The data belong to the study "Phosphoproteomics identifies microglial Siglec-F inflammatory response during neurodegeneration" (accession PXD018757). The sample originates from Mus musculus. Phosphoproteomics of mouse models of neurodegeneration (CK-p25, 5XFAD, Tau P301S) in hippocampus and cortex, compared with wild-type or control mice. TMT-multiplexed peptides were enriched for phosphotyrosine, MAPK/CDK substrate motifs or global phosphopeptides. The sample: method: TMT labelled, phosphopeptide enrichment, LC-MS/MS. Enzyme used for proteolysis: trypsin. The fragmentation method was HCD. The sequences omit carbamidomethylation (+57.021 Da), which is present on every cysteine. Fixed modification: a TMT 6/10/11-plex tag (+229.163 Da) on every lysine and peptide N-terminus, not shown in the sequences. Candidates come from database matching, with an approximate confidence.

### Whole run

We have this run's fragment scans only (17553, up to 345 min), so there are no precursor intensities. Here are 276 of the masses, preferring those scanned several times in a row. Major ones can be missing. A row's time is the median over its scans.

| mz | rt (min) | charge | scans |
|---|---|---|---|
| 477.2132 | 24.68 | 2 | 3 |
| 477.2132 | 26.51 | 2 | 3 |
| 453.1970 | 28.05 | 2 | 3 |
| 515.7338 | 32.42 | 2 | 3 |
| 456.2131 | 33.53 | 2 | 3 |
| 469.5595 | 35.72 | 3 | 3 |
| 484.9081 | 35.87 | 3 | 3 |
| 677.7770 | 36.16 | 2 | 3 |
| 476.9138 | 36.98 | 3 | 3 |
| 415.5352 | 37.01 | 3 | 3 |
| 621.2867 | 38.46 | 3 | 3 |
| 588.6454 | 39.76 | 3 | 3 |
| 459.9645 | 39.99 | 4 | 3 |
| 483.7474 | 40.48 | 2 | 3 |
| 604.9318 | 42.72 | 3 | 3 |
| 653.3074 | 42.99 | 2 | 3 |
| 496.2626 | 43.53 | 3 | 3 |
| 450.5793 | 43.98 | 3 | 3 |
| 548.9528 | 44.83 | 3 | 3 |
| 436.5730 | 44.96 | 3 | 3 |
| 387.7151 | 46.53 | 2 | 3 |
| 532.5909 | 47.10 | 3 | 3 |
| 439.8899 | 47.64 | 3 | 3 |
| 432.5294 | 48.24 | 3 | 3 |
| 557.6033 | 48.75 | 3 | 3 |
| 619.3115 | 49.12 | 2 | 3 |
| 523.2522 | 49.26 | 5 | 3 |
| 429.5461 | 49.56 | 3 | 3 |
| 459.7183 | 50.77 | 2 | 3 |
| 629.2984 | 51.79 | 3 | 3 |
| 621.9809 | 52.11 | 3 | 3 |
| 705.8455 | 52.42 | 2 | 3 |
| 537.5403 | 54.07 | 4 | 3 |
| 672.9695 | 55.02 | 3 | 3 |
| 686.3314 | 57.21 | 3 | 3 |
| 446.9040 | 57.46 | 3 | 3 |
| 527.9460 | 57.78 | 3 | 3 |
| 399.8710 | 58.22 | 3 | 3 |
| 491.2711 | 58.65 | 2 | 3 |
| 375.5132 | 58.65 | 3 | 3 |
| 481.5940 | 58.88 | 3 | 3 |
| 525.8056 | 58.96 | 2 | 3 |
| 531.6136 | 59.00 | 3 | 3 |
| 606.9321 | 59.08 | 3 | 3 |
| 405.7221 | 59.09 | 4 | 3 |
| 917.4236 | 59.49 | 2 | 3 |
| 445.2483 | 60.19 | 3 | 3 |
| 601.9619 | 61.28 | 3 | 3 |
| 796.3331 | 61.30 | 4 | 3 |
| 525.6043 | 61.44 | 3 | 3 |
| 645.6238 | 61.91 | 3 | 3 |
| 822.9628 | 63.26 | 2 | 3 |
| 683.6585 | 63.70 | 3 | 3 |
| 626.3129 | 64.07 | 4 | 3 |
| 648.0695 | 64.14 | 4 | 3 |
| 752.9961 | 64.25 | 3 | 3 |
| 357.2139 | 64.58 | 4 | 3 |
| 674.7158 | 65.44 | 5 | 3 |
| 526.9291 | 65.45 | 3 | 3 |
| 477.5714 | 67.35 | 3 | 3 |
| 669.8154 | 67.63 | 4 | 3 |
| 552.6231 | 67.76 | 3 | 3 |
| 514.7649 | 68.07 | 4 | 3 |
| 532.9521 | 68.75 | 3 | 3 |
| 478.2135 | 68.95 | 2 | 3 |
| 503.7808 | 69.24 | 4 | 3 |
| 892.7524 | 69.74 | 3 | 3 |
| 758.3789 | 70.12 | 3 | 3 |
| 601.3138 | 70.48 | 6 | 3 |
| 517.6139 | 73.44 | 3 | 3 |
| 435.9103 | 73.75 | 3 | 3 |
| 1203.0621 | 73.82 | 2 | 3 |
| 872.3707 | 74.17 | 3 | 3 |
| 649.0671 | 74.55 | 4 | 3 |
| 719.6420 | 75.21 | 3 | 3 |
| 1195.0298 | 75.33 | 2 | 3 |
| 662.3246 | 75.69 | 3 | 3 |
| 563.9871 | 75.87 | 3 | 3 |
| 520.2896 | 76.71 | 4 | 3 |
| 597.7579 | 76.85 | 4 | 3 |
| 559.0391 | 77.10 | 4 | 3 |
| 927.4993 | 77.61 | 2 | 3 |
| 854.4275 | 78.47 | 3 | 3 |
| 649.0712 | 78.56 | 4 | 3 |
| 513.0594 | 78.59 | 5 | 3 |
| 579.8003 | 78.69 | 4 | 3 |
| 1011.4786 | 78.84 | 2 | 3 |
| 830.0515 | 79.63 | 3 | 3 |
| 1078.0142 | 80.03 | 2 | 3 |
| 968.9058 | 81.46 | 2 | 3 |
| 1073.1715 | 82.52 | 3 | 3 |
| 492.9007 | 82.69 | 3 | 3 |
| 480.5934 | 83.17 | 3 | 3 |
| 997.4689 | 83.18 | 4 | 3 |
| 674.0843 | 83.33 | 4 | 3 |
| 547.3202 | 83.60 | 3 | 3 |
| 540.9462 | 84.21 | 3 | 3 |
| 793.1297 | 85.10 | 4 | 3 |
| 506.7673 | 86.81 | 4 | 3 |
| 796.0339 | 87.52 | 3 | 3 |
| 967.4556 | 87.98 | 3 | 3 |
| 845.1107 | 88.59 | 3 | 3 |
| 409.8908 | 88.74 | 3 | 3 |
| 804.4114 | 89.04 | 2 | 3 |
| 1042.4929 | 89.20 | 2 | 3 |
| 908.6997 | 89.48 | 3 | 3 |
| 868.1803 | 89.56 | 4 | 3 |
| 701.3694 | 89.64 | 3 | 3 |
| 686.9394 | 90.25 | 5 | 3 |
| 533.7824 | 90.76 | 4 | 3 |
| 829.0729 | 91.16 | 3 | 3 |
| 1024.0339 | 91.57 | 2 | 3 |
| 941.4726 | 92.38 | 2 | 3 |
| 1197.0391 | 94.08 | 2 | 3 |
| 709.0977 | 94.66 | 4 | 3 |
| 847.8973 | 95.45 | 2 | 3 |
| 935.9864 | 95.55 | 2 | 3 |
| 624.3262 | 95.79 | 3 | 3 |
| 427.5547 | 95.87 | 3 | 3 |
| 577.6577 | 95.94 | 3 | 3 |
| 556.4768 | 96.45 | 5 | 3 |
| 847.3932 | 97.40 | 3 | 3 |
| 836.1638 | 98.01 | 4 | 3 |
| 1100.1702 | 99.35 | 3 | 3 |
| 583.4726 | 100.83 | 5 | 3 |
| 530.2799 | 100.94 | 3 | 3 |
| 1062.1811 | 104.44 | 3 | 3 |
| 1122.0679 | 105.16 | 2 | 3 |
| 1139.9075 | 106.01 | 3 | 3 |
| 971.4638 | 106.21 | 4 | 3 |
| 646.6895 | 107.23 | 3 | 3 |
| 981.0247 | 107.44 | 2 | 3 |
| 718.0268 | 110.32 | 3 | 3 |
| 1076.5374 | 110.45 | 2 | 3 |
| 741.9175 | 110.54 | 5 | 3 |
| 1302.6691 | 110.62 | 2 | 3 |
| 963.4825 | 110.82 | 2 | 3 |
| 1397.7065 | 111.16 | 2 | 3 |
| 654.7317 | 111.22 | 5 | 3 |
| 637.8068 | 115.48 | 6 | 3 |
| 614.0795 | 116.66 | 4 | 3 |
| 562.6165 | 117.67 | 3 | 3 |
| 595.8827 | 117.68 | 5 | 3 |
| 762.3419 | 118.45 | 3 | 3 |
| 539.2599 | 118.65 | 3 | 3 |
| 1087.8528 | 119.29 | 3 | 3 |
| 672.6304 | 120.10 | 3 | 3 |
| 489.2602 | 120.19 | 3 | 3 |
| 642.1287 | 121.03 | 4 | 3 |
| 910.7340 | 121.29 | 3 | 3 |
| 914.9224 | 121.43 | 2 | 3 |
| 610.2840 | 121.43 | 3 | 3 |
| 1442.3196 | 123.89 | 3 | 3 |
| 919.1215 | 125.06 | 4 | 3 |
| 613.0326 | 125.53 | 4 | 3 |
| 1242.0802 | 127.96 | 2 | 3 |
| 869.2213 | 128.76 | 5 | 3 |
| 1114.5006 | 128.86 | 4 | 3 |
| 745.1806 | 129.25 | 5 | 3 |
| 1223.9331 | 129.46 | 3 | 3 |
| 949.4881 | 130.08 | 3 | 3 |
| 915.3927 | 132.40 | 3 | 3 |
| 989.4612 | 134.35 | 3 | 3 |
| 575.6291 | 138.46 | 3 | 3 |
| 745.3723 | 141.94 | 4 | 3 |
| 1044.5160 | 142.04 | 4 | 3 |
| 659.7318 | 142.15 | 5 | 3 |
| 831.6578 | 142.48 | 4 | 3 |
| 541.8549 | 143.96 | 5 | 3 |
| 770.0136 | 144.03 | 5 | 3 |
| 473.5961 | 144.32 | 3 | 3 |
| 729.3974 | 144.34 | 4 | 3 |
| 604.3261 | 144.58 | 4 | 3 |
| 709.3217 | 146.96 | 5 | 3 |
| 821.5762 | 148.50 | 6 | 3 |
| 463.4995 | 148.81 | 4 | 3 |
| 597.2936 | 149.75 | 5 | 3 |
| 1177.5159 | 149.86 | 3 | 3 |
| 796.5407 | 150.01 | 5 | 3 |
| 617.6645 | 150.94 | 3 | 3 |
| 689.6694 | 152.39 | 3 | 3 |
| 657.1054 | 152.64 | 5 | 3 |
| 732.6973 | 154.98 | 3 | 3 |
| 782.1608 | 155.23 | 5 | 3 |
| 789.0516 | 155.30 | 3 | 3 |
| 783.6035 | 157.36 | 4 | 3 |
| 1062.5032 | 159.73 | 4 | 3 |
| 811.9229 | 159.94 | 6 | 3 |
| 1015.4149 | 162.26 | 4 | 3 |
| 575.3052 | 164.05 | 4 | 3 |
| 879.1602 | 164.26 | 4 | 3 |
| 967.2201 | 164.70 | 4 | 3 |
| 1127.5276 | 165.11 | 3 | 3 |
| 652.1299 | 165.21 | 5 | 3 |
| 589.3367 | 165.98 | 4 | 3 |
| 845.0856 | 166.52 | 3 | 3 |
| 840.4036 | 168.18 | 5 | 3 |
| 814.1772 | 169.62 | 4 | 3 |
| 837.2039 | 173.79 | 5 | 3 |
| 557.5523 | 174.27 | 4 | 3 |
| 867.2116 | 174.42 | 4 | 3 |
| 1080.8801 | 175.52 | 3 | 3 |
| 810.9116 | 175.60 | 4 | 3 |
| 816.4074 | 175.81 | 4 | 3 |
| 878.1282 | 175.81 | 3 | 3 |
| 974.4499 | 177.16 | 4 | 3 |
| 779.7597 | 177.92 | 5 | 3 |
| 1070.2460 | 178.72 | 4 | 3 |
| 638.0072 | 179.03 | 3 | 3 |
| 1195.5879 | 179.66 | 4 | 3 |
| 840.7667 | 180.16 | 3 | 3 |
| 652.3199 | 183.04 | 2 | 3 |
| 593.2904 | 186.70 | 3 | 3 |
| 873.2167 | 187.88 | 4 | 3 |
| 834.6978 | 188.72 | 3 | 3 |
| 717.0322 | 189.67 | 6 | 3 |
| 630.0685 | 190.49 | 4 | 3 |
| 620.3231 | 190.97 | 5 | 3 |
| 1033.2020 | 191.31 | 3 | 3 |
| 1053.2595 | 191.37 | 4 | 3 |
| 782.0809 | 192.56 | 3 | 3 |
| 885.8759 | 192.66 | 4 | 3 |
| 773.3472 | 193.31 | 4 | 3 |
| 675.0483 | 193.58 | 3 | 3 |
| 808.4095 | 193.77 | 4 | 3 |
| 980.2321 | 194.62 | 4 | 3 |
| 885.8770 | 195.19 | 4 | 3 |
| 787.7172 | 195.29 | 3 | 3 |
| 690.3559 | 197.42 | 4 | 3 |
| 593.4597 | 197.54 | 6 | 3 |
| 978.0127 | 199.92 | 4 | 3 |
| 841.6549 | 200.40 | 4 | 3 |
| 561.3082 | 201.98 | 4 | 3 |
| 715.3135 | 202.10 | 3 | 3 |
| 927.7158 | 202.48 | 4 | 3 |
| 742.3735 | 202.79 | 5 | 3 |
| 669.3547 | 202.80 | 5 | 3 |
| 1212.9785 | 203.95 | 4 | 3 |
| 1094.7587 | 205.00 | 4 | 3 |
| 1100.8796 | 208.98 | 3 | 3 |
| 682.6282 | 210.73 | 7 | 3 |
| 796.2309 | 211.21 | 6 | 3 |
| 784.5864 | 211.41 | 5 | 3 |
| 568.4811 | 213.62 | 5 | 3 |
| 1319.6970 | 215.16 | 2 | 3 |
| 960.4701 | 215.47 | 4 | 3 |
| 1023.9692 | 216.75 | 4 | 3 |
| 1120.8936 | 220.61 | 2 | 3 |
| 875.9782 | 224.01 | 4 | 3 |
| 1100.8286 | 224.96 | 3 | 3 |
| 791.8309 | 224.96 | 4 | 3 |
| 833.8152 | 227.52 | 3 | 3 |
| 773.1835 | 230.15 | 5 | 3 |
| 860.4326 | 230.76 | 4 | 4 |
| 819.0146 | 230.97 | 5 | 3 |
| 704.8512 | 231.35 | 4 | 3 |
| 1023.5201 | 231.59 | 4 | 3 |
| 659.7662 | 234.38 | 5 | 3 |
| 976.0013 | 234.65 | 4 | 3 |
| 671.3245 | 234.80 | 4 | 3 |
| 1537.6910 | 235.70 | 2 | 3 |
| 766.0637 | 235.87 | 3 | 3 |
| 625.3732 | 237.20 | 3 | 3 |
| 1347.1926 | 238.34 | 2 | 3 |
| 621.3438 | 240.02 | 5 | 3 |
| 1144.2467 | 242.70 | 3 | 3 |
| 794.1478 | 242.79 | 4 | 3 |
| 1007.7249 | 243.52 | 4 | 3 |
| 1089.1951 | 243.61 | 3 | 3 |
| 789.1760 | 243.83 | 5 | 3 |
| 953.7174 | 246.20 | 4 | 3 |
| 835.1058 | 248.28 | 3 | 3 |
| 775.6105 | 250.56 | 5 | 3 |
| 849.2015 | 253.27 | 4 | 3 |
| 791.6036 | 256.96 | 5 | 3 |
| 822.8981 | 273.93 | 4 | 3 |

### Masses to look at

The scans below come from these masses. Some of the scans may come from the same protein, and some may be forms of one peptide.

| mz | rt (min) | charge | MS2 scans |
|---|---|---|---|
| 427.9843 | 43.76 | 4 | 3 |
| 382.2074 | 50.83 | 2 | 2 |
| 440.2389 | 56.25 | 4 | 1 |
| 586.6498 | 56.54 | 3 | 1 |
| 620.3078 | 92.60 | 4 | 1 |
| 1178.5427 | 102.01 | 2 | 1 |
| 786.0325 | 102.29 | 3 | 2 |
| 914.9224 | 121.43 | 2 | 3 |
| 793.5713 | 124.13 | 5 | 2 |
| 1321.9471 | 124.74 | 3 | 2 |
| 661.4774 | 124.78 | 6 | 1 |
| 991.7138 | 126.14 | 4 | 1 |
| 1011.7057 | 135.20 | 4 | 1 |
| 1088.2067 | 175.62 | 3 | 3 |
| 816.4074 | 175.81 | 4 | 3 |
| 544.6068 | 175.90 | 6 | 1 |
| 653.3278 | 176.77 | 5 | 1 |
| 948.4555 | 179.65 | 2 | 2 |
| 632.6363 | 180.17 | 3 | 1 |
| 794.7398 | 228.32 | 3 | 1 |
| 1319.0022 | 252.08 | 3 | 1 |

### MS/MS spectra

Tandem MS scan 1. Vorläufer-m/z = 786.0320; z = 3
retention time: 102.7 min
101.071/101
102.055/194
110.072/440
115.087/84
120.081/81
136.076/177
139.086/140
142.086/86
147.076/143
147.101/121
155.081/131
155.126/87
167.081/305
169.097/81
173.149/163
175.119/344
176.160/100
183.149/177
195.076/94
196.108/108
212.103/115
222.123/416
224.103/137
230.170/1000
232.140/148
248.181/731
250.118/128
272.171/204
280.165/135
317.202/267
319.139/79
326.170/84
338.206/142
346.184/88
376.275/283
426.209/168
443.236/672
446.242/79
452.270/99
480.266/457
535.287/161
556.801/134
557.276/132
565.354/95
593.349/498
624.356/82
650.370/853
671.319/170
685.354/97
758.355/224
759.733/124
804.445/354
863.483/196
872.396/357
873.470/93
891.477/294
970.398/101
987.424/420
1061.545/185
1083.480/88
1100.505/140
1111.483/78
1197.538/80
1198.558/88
What it could be:
1) SYLGPGSTS(ph)PLDNSNNPNGR (probable, 85%)
2) SYLGPGST(ph)SPLDNSNNPNGR (unlikely, 15%)
Fragment matches under the best match: 136.076 is immonium Y, 155.081 is internal GP, 175.119 is y1, 212.103 is internal NP, 222.123 is y4^2, 230.170 is whole tag, 232.140 is y2, 317.202 is b1, 326.170 is internal PLD, 346.184 is y3, 426.209 is y4-17, 443.236 is y4, 452.270 is a2, 480.266 is b2, 557.276 is y5, 565.354 is a3, 593.349 is b3, 650.370 is b4, 671.319 is y6, 758.355 is y7, 804.445 is b6, 863.483 is a7, 872.396 is y8, 873.470 is b7-18, 891.477 is b7, 970.398 is y9-17, 987.424 is y9, 1061.545 is b9-98, 1083.480 is y10-17, 1100.505 is y10

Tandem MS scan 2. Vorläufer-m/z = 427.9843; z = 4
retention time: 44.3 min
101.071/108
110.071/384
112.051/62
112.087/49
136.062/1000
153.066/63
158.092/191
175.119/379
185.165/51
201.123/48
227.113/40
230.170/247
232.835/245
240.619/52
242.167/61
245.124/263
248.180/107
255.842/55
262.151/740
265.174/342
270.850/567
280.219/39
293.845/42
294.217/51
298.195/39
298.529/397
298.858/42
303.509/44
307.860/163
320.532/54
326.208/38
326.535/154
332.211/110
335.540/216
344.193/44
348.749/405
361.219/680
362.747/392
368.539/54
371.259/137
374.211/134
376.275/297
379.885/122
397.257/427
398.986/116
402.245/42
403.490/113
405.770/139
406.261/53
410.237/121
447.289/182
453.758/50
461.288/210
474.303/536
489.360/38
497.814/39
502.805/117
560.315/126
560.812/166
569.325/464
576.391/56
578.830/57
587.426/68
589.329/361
What it could be:
1) KHS(ph)QTDLVSR (probable, 85%)
2) KHSQT(ph)DLVSR (unlikely, 10%)
Fragment matches under the best match: 101.071 is immonium Q, 110.071 is immonium H, 112.087 is immonium R-17, 158.092 is y1-17, 175.119 is y1, 230.170 is whole tag, 242.167 is b2^3, 245.124 is y2-17, 262.151 is y2, 294.217 is b1^2, 344.193 is y3-17, 361.219 is y3, 362.747 is b2^2, 397.257 is b3-98^2, 403.490 is precursor-98^4, 461.288 is b4-98^2, 474.303 is y4, 569.325 is b6-98^2, 587.426 is b1, 589.329 is y5

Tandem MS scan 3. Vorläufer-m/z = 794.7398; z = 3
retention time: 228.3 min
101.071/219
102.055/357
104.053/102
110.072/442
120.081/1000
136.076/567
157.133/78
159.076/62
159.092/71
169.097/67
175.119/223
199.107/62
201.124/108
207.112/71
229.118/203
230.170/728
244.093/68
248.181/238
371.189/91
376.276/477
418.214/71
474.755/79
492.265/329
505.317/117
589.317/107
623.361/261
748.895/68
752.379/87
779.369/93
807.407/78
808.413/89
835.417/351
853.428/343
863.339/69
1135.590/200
What it could be:
1) FDPYTLAIDVLDS(ph)PHTIR (probable, 90%)
Fragment matches: 110.072 is immonium H, 120.081 is immonium F, 136.076 is immonium Y, 175.119 is y1, 201.124 is internal ID-28, 229.118 is internal ID, 230.170 is whole tag, 492.265 is b2, 589.317 is b3, 623.361 is y5, 752.379 is b4, 807.407 is y7-98, 835.417 is b5-18, 853.428 is b5

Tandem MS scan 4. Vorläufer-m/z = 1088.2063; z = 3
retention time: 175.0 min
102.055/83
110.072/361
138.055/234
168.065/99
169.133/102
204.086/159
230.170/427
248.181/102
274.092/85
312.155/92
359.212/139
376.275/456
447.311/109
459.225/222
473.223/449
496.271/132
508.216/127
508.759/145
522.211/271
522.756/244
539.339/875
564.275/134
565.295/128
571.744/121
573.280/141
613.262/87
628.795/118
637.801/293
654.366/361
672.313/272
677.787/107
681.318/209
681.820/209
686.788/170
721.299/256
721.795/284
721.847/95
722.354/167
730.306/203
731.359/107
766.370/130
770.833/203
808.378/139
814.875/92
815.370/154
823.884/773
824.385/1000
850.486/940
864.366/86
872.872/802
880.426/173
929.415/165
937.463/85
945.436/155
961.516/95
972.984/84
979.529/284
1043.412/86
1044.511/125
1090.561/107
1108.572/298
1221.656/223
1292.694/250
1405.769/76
What it could be:
1) EHS(ph)NEHVTESVADLLALEEPVDYK (confident, 99%)
Fragment matches: 102.055 is immonium E, 110.072 is immonium H, 230.170 is whole tag, 312.155 is internal PVD, 359.212 is b1, 376.275 is y1, 473.223 is b6-98^2, 496.271 is b2, 522.211 is b6^2, 522.756 is b7-98^2, 539.339 is y2, 565.295 is b3-98, 571.744 is b7^2, 573.280 is b8-98^2, 613.262 is b8-18^2, 637.801 is b9-98^2, 654.366 is y3, 677.787 is b9-18^2, 681.318 is b10-98^2, 681.820 is b10-98^2 13C, 686.788 is b9^2, 721.299 is b10-18^2, 721.795 is b10-17^2, 730.306 is b10^2, 766.370 is b12-98^2, 770.833 is b11-18^2, 808.378 is b5-98, 823.884 is b13-98^2, 824.385 is b13-98^2 13C, 850.486 is y5, 864.366 is b13-17^2, 872.872 is b13^2, 880.426 is b14-98^2, 929.415 is b14^2, 945.436 is b6-98, 961.516 is y6-18, 979.529 is y6, 1043.412 is b6, 1044.511 is b7-98, 1090.561 is y7-18, 1108.572 is y7, 1221.656 is y8, 1292.694 is y9, 1405.769 is y10

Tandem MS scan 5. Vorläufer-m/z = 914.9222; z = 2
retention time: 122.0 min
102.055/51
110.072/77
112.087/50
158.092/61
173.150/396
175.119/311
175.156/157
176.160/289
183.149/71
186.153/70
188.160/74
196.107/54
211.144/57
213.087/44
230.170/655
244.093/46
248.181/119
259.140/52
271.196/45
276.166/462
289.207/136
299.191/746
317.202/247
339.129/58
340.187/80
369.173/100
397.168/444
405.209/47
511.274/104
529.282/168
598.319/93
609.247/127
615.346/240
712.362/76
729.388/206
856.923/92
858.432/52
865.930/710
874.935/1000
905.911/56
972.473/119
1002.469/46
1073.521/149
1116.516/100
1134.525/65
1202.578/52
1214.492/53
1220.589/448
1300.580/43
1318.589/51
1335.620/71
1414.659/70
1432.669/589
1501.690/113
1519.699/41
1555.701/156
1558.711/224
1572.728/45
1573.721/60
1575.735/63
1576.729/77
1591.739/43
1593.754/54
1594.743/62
What it could be:
1) S(ph)PDFTNENPLETR (confident, 99%)
Fragment matches: 102.055 is immonium E, 112.087 is immonium R-17, 158.092 is y1-17, 175.119 is y1, 183.149 is internal PL-28, 211.144 is internal PL, 213.087 is internal PD, 230.170 is whole tag, 244.093 is internal NE, 259.140 is y2-17, 276.166 is y2, 340.187 is internal PLE, 369.173 is a1, 397.168 is b1, 405.209 is y3, 511.274 is b3-98, 598.319 is y5-17, 609.247 is b3, 615.346 is y5, 712.362 is y6-17, 729.388 is y6, 858.432 is y7, 865.930 is precursor-98^2, 905.911 is precursor-18^2, 972.473 is y8, 1002.469 is b7-98, 1073.521 is y9, 1116.516 is b8-98, 1202.578 is y10-18, 1214.492 is b8, 1220.589 is y10, 1318.589 is y11-17, 1335.620 is y11, 1414.659 is y12-18, 1432.669 is y12

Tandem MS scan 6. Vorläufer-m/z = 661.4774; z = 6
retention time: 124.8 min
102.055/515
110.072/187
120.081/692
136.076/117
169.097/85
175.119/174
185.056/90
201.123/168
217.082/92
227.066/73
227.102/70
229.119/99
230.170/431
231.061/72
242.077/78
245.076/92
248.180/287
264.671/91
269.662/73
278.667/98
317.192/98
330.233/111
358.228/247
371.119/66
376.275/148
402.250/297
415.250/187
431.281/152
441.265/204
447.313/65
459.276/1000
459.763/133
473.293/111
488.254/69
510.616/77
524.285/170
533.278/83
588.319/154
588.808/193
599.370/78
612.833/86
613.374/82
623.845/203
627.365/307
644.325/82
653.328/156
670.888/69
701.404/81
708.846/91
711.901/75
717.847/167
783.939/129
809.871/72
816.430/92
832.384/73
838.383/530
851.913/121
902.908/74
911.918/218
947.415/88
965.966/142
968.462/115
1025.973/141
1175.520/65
What it could be:
1) GATPAEDDEDKDIDLFGS(ph)DEEEEDKEAAR (confident, 99%)
Fragment matches: 102.055 is immonium E, 120.081 is immonium F, 169.097 is internal PA, 175.119 is y1, 201.123 is internal DI-28, 217.082 is internal ED-28, 227.066 is internal ED-18, 229.119 is internal DI, 230.170 is whole tag, 231.061 is internal DD, 245.076 is internal ED, 317.192 is y3, 330.233 is a2, 358.228 is b2, 402.250 is y5^2, 431.281 is a3, 441.265 is b3-18, 459.276 is b3, 459.763 is y6^2, 473.293 is internal DK, 524.285 is y7^2, 588.319 is internal DKD, 588.808 is y8^2, 599.370 is a5, 627.365 is b5, 644.325 is y9-18^2, 653.328 is y9^2, 701.404 is internal DKDI, 708.846 is y10-18^2, 717.847 is y10^2, 809.871 is y12-98^2, 838.383 is y13-98^2, 851.913 is b12^2, 911.918 is y14-98^2, 965.966 is b14^2, 1025.973 is y16-98^2

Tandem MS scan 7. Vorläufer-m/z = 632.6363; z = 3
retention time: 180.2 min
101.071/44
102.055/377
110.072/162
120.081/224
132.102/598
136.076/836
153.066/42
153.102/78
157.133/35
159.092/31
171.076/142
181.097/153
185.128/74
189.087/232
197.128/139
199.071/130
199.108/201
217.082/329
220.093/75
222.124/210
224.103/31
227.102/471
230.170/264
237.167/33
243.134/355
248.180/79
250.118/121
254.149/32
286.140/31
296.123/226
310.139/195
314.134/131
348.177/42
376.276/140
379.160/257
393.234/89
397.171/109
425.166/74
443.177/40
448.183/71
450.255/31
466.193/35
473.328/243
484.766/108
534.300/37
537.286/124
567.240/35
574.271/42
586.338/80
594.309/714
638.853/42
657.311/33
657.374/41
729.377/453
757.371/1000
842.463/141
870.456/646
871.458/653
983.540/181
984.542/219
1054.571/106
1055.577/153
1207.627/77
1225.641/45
What it could be:
1) YGSGYLLAST(ph)PESEL (likely, 75%)
2) YGSGYLLAS(ph)TPESEL (unlikely, 25%)
Fragment matches under the best match: 102.055 is immonium E, 132.102 is y1, 136.076 is immonium Y, 230.170 is whole tag, 243.134 is y2-18, 296.123 is internal PES-18, 314.134 is internal PES, 348.177 is y3, 393.234 is b1, 443.177 is internal PESE, 450.255 is b2, 537.286 is b3, 574.271 is y5, 594.309 is b4, 657.311 is y6-98, 729.377 is a5, 757.371 is b5, 842.463 is a6, 870.456 is b6, 871.458 is b6 13C, 983.540 is b7, 984.542 is b7 13C, 1054.571 is b8

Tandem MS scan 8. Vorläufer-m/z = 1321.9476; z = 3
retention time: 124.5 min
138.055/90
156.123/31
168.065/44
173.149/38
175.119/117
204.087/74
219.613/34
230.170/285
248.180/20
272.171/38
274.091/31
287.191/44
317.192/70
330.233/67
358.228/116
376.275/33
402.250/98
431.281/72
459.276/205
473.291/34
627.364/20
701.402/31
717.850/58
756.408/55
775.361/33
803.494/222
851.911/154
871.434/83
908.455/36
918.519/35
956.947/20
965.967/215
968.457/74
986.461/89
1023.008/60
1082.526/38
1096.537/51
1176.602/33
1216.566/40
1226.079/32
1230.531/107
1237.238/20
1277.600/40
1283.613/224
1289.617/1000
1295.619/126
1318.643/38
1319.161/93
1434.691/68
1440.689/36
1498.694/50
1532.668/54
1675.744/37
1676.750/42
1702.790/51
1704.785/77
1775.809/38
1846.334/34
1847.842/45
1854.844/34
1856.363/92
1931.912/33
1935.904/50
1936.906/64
Same neutral mass as scan 6, at another charge and at about the same time. Recurring here: that scan's b3, b5, b12^2, b14^2, y1, y3, y5^2 and y10^2.
What it could be:
1) GATPAEDDEDKDIDLFGS(ph)DEEEEDKEAAR (confident, 99%)
Fragment matches: 175.119 is y1, 230.170 is whole tag, 287.191 is b1, 317.192 is y3, 330.233 is a2, 358.228 is b2, 402.250 is y5^2, 431.281 is a3, 459.276 is b3, 473.291 is internal DK, 627.364 is b5, 701.402 is internal DKDI, 717.850 is y10^2, 756.408 is b6, 775.361 is y11^2, 803.494 is y5, 851.911 is b12^2, 871.434 is b7, 908.455 is b13^2, 918.519 is y6, 965.967 is b14^2, 968.457 is b8-18, 986.461 is b8, 1176.602 is y8, 1216.566 is b19-98^2, 1230.531 is b10, 1434.691 is y10, 1440.689 is y21-98^2, 1935.904 is y15-98, 1936.906 is y15-98 13C

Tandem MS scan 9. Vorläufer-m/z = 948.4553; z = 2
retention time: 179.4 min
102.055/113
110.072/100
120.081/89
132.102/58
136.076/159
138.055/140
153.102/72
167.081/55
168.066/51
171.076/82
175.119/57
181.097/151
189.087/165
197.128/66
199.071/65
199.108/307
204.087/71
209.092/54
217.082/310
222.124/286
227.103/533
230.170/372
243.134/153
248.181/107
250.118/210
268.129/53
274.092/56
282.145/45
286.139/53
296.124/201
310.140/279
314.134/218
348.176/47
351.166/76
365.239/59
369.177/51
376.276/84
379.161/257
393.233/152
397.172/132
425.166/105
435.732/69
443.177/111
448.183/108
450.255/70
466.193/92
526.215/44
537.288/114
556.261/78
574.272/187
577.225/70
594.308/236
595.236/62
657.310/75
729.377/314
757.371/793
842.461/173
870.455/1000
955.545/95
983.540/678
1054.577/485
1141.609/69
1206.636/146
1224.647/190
What it could be:
1) YGSGYLLAST(ph)PESEL (confident, 99%)
Fragment matches: 102.055 is immonium E, 132.102 is y1, 136.076 is immonium Y, 189.087 is internal ES-28, 199.071 is internal ES-18, 199.108 is internal PE-28, 209.092 is internal PE-18, 217.082 is internal ES, 227.103 is internal PE, 230.170 is whole tag, 243.134 is y2-18, 296.124 is internal PES-18, 314.134 is internal PES, 348.176 is y3, 365.239 is a1, 393.233 is b1, 443.177 is internal PESE, 450.255 is b2, 537.288 is b3, 556.261 is y5-18, 574.272 is y5, 594.308 is b4, 657.310 is y6-98, 729.377 is a5, 757.371 is b5, 842.461 is a6, 870.455 is b6, 955.545 is a7, 983.540 is b7, 1054.577 is b8, 1141.609 is b9, 1224.647 is b10-98

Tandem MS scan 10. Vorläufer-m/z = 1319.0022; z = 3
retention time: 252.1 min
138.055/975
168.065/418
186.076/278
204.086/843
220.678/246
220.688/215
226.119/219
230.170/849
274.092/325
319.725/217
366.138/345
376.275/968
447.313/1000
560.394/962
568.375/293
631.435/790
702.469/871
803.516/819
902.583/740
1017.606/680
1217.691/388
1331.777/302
What it could be: no reliable match

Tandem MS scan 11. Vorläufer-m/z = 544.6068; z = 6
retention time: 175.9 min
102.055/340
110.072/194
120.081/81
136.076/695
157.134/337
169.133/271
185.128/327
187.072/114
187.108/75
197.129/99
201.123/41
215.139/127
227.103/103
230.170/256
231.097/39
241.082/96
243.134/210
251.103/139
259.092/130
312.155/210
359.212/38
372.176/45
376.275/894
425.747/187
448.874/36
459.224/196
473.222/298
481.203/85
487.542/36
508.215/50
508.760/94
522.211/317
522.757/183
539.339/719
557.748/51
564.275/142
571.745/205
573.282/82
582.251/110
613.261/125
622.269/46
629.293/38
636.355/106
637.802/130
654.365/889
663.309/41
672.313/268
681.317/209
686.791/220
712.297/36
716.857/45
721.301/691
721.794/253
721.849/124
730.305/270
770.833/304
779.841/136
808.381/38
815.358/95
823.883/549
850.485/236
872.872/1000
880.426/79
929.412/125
Same neutral mass as scan 4, in a different charge state. Shared peaks include scan 4's b9^2, b10^2, b13^2, b14^2, y1, y2, y3 and y5.
What it could be:
1) EHS(ph)NEHVTESVADLLALEEPVDYK (confident, 99%)
Fragment matches: 102.055 is immonium E, 110.072 is immonium H, 136.076 is immonium Y, 157.134 is internal LA-28, 169.133 is internal PV-28, 185.128 is internal LA, 187.072 is internal AD, 187.108 is internal SV, 197.129 is internal PV, 201.123 is internal VT, 215.139 is internal LE-28, 227.103 is internal EP, 230.170 is whole tag, 231.097 is internal TE, 241.082 is internal EE-18, 243.134 is internal LE, 259.092 is internal EE, 312.155 is internal PVD, 359.212 is b1, 372.176 is internal LEE, 376.275 is y1, 425.747 is y5^2, 473.222 is b6-98^2, 522.211 is b6^2, 522.757 is b7-98^2, 539.339 is y2, 571.745 is b7^2, 573.282 is b8-98^2, 582.251 is b13^3, 613.261 is b8-18^2, 622.269 is b8^2, 636.355 is y3-18, 637.802 is b9-98^2, 654.365 is y3, 681.317 is b16^3, 686.791 is b9^2, 721.301 is b10-18^2, 721.794 is b10-17^2, 730.305 is b10^2, 770.833 is b11-18^2, 779.841 is b11^2, 808.381 is b5-98, 815.358 is b12^2, 823.883 is b13-98^2, 850.485 is y5, 872.872 is b13^2, 880.426 is b14-98^2, 929.412 is b14^2

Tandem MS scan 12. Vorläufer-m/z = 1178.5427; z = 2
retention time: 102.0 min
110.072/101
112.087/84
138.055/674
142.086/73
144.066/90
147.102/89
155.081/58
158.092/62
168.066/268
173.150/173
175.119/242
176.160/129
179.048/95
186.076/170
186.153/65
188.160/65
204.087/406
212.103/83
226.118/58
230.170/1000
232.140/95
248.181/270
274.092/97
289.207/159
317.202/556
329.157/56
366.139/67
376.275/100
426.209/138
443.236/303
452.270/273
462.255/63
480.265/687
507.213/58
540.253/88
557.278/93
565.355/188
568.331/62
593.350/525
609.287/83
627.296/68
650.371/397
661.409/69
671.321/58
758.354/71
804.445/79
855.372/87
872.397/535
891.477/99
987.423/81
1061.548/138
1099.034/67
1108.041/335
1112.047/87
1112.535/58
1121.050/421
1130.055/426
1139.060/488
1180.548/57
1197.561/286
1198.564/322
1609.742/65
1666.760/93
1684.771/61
Same neutral mass as scan 1, in a different charge state. Shared peaks include that scan's y1, y2, y4, y5, y6, y7, y8 and y9.
What it could be:
1) SYLGPGSTS(ph)PLDNSNNPNGR (likely, 75%)
2) SYLGPGST(ph)SPLDNSNNPNGR (unlikely, 20%)
Fragment matches under the best match: 112.087 is immonium R-17, 155.081 is internal GP, 158.092 is y1-17, 175.119 is y1, 212.103 is internal NP, 230.170 is whole tag, 232.140 is y2, 289.207 is a1, 317.202 is b1, 329.157 is y3-17, 426.209 is y4-17, 443.236 is y4, 452.270 is a2, 462.255 is b2-18, 480.265 is b2, 540.253 is y5-17, 557.278 is y5, 565.355 is a3, 593.350 is b3, 650.371 is b4, 671.321 is y6, 758.354 is y7, 804.445 is b6, 855.372 is y8-17, 872.397 is y8, 891.477 is b7, 987.423 is y9, 1061.548 is b9-98, 1197.561 is y11, 1198.564 is y11 13C

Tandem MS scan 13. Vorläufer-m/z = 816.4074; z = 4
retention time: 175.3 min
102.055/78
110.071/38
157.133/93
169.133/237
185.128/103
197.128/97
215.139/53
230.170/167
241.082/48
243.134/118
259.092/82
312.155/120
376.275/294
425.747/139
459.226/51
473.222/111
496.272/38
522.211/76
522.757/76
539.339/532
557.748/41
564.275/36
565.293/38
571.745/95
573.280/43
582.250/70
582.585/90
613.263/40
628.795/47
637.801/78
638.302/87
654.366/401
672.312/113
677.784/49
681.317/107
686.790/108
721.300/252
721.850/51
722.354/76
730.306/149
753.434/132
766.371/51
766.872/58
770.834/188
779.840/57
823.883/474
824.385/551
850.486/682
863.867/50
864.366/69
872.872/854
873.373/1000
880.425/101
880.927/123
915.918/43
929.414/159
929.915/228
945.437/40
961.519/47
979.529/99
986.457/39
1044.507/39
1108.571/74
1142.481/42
The same neutral mass as scan 11, at another charge. Shared peaks include that scan's b13^3, b14^2, b16^3, y1, y2, y3, y5 and y5^2.
What it could be:
1) EHS(ph)NEHVTESVADLLALEEPVDYK (confident, 99%)
Fragment matches: 102.055 is immonium E, 110.071 is immonium H, 157.133 is internal LA-28, 169.133 is internal PV-28, 185.128 is internal LA, 197.128 is internal PV, 215.139 is internal LE-28, 230.170 is whole tag, 241.082 is internal EE-18, 243.134 is internal LE, 259.092 is internal EE, 312.155 is internal PVD, 376.275 is y1, 425.747 is y5^2, 473.222 is b6-98^2, 496.272 is b2, 522.211 is b6^2, 522.757 is b7-98^2, 539.339 is y2, 565.293 is b3-98, 571.745 is b7^2, 573.280 is b8-98^2, 582.250 is b13^3, 582.585 is b13^3 13C, 613.263 is b8-18^2, 637.801 is b9-98^2, 638.302 is b9-98^2 13C, 654.366 is y3, 677.784 is b9-18^2, 681.317 is b16^3, 686.790 is b9^2, 721.300 is b10-18^2, 730.306 is b10^2, 753.434 is y4, 766.371 is b12-98^2, 766.872 is b12-98^2 13C, 770.834 is b11-18^2, 779.840 is b11^2, 823.883 is b13-98^2, 824.385 is b13-98^2 13C, 850.486 is y5, 863.867 is b13-18^2, 864.366 is b13-17^2, 872.872 is b13^2, 873.373 is b13^2 13C, 880.425 is b14-98^2, 880.927 is b14-98^2 13C, 929.414 is b14^2, 929.915 is b14^2 13C, 945.437 is b6-98, 961.519 is y6-18, 979.529 is y6, 1044.507 is b7-98, 1108.571 is y7, 1142.481 is b7

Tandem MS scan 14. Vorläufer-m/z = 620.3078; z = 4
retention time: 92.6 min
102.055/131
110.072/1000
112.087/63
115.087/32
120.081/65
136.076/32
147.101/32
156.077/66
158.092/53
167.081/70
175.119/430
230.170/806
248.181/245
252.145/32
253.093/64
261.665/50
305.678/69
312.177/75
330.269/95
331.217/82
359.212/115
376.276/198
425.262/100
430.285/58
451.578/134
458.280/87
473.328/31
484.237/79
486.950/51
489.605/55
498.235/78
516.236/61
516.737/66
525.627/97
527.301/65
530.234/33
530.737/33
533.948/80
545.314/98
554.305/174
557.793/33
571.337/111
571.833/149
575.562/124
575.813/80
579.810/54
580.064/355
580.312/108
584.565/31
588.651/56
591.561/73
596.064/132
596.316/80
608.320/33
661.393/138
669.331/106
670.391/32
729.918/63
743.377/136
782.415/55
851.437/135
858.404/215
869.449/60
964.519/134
What it could be:
1) EVSM(ox)DDHKLS(ph)LDELHR (confident, 99%)
Fragment matches: 102.055 is immonium E, 110.072 is immonium H, 112.087 is immonium R-17, 158.092 is y1-17, 175.119 is y1, 230.170 is whole tag, 312.177 is y2, 331.217 is a1, 359.212 is b1, 425.262 is y3, 430.285 is a2, 458.280 is b2, 527.301 is b3-18, 530.234 is b7^2, 530.737 is b7^2 13C, 545.314 is b3, 554.305 is y4, 661.393 is y9-98^2, 669.331 is y5, 729.918 is y10-98^2, 743.377 is b5-64, 782.415 is y6, 851.437 is y7-98, 858.404 is b6-64, 964.519 is y8-98

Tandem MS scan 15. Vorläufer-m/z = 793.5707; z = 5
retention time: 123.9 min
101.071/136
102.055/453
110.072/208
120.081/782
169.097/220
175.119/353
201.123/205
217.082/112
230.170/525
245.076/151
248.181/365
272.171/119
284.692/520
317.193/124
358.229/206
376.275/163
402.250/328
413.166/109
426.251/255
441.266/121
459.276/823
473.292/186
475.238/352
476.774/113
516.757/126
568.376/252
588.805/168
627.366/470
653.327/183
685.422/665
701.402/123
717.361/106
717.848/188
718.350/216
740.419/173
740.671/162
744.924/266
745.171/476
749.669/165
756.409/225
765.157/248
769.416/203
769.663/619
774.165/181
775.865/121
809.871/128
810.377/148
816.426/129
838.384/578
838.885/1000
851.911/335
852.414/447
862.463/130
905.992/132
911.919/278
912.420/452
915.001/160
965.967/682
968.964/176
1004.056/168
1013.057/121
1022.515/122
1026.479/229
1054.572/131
Same neutral mass as scan 6, in a different charge state. The peaks in common include that scan's b12^2, b14^2, y1, y3, y5^2, y8^2, y9^2 and y10^2.
What it could be:
1) GATPAEDDEDKDIDLFGS(ph)DEEEEDKEAAR (confident, 99%)
Fragment matches: 102.055 is immonium E, 120.081 is immonium F, 175.119 is y1, 230.170 is whole tag, 317.193 is y3, 358.229 is b2, 402.250 is y5^2, 413.166 is internal PAED, 441.266 is b3-18, 459.276 is b3, 588.805 is y8^2, 627.366 is b5, 653.327 is y9^2, 701.402 is internal DKDI, 717.361 is internal DEDK, 717.848 is y10^2, 718.350 is y10^2 13C, 756.409 is b6, 809.871 is y12-98^2, 810.377 is y12-98^2 13C, 838.384 is y13-98^2, 838.885 is y13-98^2 13C, 851.911 is b12^2, 852.414 is b12^2 13C, 911.919 is y14-98^2, 912.420 is y14-98^2 13C, 965.967 is b14^2, 1022.515 is b15^2

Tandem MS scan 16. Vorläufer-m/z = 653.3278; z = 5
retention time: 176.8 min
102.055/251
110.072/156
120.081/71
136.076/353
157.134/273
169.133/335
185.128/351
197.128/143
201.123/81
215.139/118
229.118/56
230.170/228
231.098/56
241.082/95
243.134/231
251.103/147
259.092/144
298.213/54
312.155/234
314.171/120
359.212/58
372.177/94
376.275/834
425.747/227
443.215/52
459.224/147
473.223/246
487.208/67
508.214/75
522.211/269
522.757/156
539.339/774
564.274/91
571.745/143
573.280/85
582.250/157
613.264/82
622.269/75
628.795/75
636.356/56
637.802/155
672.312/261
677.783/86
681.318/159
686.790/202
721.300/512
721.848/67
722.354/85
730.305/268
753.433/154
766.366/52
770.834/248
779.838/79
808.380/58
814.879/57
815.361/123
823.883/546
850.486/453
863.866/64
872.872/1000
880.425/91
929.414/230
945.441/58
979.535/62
Same neutral mass as scan 13, in a different charge state. The peaks in common include that scan's b14^2, b16^3, y1, y2, y4, y5, y5^2 and y6.
What it could be:
1) EHS(ph)NEHVTESVADLLALEEPVDYK (confident, 99%)
Fragment matches: 102.055 is immonium E, 110.072 is immonium H, 136.076 is immonium Y, 157.134 is internal LA-28, 169.133 is internal PV-28, 185.128 is internal LA, 197.128 is internal PV, 201.123 is internal VT, 215.139 is internal LE-28, 229.118 is internal DL, 230.170 is whole tag, 231.098 is internal TE, 241.082 is internal EE-18, 243.134 is internal LE, 259.092 is internal EE, 298.213 is internal LLA, 312.155 is internal PVD, 314.171 is internal ALE, 359.212 is b1, 372.177 is internal LEE, 376.275 is y1, 425.747 is y5^2, 443.215 is internal ALEE, 473.223 is b6-98^2, 487.208 is b10^3, 522.211 is b6^2, 522.757 is b7-98^2, 539.339 is y2, 571.745 is b7^2, 573.280 is b8-98^2, 582.250 is b13^3, 613.264 is b8-18^2, 622.269 is b8^2, 636.356 is y3-18, 637.802 is b9-98^2, 677.783 is b9-18^2, 681.318 is b16^3, 686.790 is b9^2, 721.300 is b10-18^2, 730.305 is b10^2, 753.433 is y4, 766.366 is b12-98^2, 770.834 is b11-18^2, 779.838 is b11^2, 808.380 is b5-98, 815.361 is b12^2, 823.883 is b13-98^2, 850.486 is y5, 863.866 is b13-18^2, 872.872 is b13^2, 880.425 is b14-98^2, 929.414 is b14^2, 945.441 is b6-98, 979.535 is y6

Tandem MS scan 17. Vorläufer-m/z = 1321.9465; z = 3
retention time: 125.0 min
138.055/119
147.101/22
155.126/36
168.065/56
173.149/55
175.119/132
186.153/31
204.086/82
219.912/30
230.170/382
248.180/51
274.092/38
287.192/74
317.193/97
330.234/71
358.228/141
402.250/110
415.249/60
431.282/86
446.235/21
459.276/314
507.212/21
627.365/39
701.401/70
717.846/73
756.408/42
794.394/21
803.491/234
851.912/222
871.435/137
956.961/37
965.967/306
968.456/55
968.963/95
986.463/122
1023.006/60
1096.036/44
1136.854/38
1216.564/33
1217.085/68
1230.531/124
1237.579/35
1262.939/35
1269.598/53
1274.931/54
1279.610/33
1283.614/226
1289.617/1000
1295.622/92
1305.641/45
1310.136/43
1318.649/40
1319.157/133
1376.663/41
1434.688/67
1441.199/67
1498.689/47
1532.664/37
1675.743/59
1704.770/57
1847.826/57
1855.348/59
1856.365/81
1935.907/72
Same neutral mass as scan 15, at another charge. The peaks in common include scan 15's b5, b6, b12^2, b14^2, y1, y3, y5^2 and y10^2.
What it could be:
1) GATPAEDDEDKDIDLFGS(ph)DEEEEDKEAAR (confident, 99%)
Fragment matches: 175.119 is y1, 230.170 is whole tag, 287.192 is b1, 317.193 is y3, 330.234 is a2, 358.228 is b2, 402.250 is y5^2, 431.282 is a3, 446.235 is y4, 459.276 is b3, 627.365 is b5, 701.401 is internal DKDI, 717.846 is y10^2, 756.408 is b6, 794.394 is b11^2, 803.491 is y5, 851.912 is b12^2, 871.435 is b7, 956.961 is b14-18^2, 965.967 is b14^2, 968.456 is b8-18, 986.463 is b8, 1096.036 is b16^2, 1230.531 is b10, 1305.641 is y9, 1318.649 is y19-98^2, 1434.688 is y10, 1935.907 is y15-98

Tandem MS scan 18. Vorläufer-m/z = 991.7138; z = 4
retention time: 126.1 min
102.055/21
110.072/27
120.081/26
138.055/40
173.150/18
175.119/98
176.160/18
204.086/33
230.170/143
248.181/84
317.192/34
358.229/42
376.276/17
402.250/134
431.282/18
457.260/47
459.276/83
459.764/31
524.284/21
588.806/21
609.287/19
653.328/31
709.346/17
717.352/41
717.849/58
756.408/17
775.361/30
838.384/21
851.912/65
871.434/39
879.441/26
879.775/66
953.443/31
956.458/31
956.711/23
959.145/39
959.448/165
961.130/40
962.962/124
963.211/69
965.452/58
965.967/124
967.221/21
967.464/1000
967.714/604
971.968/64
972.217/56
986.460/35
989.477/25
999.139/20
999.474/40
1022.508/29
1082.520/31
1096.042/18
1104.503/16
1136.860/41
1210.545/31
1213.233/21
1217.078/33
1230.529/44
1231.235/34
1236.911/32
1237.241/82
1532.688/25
Same neutral mass as scan 8, at another charge, but 2 min later. Shared peaks include scan 8's b10, b12^2, b14^2, y1, y3, y5^2, y10^2 and y11^2.
What it could be:
1) GATPAEDDEDKDIDLFGS(ph)DEEEEDKEAAR (confident, 99%)
Fragment matches: 102.055 is immonium E, 120.081 is immonium F, 175.119 is y1, 230.170 is whole tag, 317.192 is y3, 358.229 is b2, 402.250 is y5^2, 431.282 is a3, 459.276 is b3, 459.764 is y6^2, 524.284 is y7^2, 588.806 is y8^2, 653.328 is y9^2, 717.849 is y10^2, 756.408 is b6, 775.361 is y11^2, 838.384 is y13-98^2, 851.912 is b12^2, 871.434 is b7, 965.967 is b14^2, 967.221 is precursor-98^4, 986.460 is b8, 1022.508 is b15^2, 1082.520 is y17-98^2, 1096.042 is b16^2, 1230.529 is b10, 1532.688 is y11-17

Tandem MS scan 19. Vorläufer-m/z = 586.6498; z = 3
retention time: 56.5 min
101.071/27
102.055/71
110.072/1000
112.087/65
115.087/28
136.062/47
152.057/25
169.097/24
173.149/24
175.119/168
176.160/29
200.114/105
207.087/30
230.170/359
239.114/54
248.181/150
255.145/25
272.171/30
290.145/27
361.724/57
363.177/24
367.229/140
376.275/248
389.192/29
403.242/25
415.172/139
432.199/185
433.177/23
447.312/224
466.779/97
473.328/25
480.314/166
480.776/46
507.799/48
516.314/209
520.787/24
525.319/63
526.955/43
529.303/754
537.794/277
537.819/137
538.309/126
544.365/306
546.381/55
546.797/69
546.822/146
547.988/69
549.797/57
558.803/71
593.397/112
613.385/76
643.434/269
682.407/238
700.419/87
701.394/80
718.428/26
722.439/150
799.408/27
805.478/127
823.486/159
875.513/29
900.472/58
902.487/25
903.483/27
What it could be:
1) HLLETHSS(ph)PAK (probable, 90%)
2) HLLETHS(ph)SPAK (unlikely, 5%)
Fragment matches under the best match: 102.055 is immonium E, 110.072 is immonium H, 230.170 is whole tag, 361.724 is b4^2, 367.229 is b1, 376.275 is y1, 403.242 is b5-18^2, 447.312 is y2, 480.314 is b2, 480.776 is b6^2, 544.365 is y3, 558.803 is b8-98^2, 593.397 is b3, 613.385 is y4-98, 700.419 is y5-98, 722.439 is b4, 805.478 is b5-18, 823.486 is b5

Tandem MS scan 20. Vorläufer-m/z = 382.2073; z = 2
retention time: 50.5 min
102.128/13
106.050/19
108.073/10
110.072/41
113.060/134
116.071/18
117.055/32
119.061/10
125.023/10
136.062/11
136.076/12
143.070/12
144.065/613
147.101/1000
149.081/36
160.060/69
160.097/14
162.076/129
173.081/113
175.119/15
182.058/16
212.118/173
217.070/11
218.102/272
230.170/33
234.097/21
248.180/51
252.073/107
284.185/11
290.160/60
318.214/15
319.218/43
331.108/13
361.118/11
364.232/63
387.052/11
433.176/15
What it could be: no confident match

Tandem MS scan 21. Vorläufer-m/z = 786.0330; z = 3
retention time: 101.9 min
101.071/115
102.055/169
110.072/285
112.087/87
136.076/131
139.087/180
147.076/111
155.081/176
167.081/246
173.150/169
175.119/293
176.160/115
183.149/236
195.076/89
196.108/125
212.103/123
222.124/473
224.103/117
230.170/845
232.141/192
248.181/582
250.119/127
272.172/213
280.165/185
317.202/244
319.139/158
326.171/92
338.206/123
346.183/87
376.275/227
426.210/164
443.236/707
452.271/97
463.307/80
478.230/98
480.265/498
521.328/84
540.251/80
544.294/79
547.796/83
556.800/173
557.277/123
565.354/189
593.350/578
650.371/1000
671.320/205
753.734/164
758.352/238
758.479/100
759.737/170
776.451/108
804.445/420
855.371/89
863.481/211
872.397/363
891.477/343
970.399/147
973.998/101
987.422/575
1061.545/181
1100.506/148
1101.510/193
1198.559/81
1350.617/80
Same precursor as scan 1. Recurring here: scan 1's y4, y4^2, y5, y6, y7, y8, y9 and y10.
What it could be:
1) SYLGPGSTS(ph)PLDNSNNPNGR (likely, 75%)
2) SYLGPGST(ph)SPLDNSNNPNGR (unlikely, 20%)
Fragment matches under the best match: 112.087 is immonium R-17, 136.076 is immonium Y, 155.081 is internal GP, 175.119 is y1, 212.103 is internal NP, 222.124 is y4^2, 230.170 is whole tag, 232.141 is y2, 317.202 is b1, 326.171 is internal PLD, 346.183 is y3, 426.210 is y4-17, 443.236 is y4, 452.271 is a2, 480.265 is b2, 540.251 is y5-17, 557.277 is y5, 565.354 is a3, 593.350 is b3, 650.371 is b4, 671.320 is y6, 758.352 is y7, 776.451 is a6, 804.445 is b6, 855.371 is y8-17, 863.481 is a7, 872.397 is y8, 891.477 is b7, 970.399 is y9-17, 987.422 is y9, 1061.545 is b9-98, 1100.506 is y10, 1101.510 is y10 13C

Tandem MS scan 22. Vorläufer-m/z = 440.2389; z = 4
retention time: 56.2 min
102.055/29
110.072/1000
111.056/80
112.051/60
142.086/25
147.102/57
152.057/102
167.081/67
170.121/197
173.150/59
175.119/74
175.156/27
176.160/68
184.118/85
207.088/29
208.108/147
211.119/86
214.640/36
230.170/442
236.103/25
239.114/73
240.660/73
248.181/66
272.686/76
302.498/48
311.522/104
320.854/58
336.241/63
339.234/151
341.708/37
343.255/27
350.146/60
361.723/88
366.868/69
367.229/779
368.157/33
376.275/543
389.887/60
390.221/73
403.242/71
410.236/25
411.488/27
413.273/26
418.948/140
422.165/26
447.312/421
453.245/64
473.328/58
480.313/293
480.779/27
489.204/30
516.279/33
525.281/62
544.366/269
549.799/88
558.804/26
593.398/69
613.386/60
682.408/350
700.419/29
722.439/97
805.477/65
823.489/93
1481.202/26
The same neutral mass as scan 19, at another charge and at about the same time. Recurring here: that scan's b3, b4, b4^2, b5, b6^2, y1, y2 and y3.
What it could be:
1) HLLETHSS(ph)PAK (probable, 85%)
2) HLLETHS(ph)SPAK (unlikely, 15%)
Fragment matches under the best match: 102.055 is immonium E, 110.072 is immonium H, 184.118 is b1^2, 211.119 is internal TH-28, 230.170 is whole tag, 239.114 is internal TH, 240.660 is b2^2, 272.686 is y3^2, 320.854 is b6^3, 339.234 is a1, 350.146 is internal ETH-18, 361.723 is b4^2, 367.229 is b1, 368.157 is internal ETH, 376.275 is y1, 403.242 is b5-18^2, 447.312 is y2, 480.313 is b2, 480.779 is b6^2, 544.366 is y3, 558.804 is b8-98^2, 593.398 is b3, 613.386 is y4-98, 700.419 is y5-98, 722.439 is b4, 805.477 is b5-18, 823.489 is b5

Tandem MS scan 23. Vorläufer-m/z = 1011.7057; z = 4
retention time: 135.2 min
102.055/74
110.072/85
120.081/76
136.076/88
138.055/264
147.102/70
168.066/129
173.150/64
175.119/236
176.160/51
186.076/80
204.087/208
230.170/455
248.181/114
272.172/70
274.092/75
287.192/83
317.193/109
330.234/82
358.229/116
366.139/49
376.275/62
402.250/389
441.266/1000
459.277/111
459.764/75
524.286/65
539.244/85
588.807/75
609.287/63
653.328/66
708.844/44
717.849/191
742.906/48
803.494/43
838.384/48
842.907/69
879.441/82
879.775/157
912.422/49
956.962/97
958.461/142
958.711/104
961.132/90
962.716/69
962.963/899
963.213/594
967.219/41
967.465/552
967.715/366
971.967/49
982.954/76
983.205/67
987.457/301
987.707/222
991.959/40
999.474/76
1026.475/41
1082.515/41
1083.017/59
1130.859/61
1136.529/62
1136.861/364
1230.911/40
Against scan 18, this peptide measures about 79.97 Da heavier. Recurring here: that scan's y1, y3, y5^2, y6^2, y7^2, y8^2, y9^2 and y10^2. Moved by the same mass: that scan's b3 to 539.244.
What it could be:
1) GAT(ph)PAEDDEDKDIDLFGS(ph)DEEEEDKEAAR (confident, 99%)
Fragment matches: 102.055 is immonium E, 120.081 is immonium F, 175.119 is y1, 230.170 is whole tag, 287.192 is b1, 317.193 is y3, 330.234 is a2, 358.229 is b2, 402.250 is y5^2, 441.266 is b3-98, 459.764 is y6^2, 524.286 is y7^2, 539.244 is b3, 588.807 is y8^2, 653.328 is y9^2, 708.844 is y10-18^2, 717.849 is y10^2, 803.494 is y5, 838.384 is y13-98^2, 842.907 is b12-98^2, 956.962 is b14-98^2, 1082.515 is y17-98^2, 1083.017 is y17-98^2 13C

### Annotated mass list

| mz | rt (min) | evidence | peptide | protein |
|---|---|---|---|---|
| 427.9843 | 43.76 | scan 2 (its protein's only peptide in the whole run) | KHS(ph)QTDLVSR (site uncertain) | Trp53i11 (rests on one peptide) |
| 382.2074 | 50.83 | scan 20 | unknown | - |
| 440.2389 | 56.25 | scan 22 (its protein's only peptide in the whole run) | HLLETHSS(ph)PAK (site uncertain) | Aftph (rests on one peptide) |
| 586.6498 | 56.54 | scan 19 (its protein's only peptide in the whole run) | HLLETHSS(ph)PAK (site uncertain) | Aftph (rests on one peptide) |
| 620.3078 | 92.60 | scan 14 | EVSM(ox)DDHKLS(ph)LDELHR | Atp1a1 |
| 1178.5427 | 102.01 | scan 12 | SYLGPGSTS(ph)PLDNSNNPNGR (site uncertain) | Slc6a17 |
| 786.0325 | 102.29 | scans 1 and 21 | SYLGPGSTS(ph)PLDNSNNPNGR (site uncertain) | Slc6a17 |
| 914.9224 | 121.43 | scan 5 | S(ph)PDFTNENPLETR | Atp1a1 |
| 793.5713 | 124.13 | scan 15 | GATPAEDDEDKDIDLFGS(ph)DEEEEDKEAAR | Eef1d |
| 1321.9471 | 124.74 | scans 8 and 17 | GATPAEDDEDKDIDLFGS(ph)DEEEEDKEAAR | Eef1d |
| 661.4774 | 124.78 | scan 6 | GATPAEDDEDKDIDLFGS(ph)DEEEEDKEAAR | Eef1d |
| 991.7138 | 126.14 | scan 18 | GATPAEDDEDKDIDLFGS(ph)DEEEEDKEAAR | Eef1d |
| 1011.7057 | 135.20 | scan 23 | GAT(ph)PAEDDEDKDIDLFGS(ph)DEEEEDKEAAR | Eef1d |
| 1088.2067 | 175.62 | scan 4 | EHS(ph)NEHVTESVADLLALEEPVDYK | Slc6a17 |
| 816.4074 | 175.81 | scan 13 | EHS(ph)NEHVTESVADLLALEEPVDYK | Slc6a17 |
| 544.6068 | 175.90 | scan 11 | EHS(ph)NEHVTESVADLLALEEPVDYK | Slc6a17 |
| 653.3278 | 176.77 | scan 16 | EHS(ph)NEHVTESVADLLALEEPVDYK | Slc6a17 |
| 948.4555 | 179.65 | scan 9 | YGSGYLLAST(ph)PESEL | Slc6a17 |
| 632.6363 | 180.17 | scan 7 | YGSGYLLAST(ph)PESEL (site uncertain) | Slc6a17 |
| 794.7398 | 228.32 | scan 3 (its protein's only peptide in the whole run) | FDPYTLAIDVLDS(ph)PHTIR | Th (rests on one peptide) |
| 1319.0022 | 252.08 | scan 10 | unknown | - |

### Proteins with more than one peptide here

- Scans 1, 4, 7, 9, 11, 12, 13, 16 and 21: 3 peptides of Sodium-dependent neutral amino acid transporter SLC6A17 (Slc6a17, Q8BJI1). These scans cover residues 11-34 and 693-727 of its 727 residues.
- Scans 5 and 14: 2 peptides of Sodium/potassium-transporting ATPase subunit alpha-1 (Atp1a1, Q8VDN2). These scans cover residues 38-53 and 228-240 of its 1023 residues.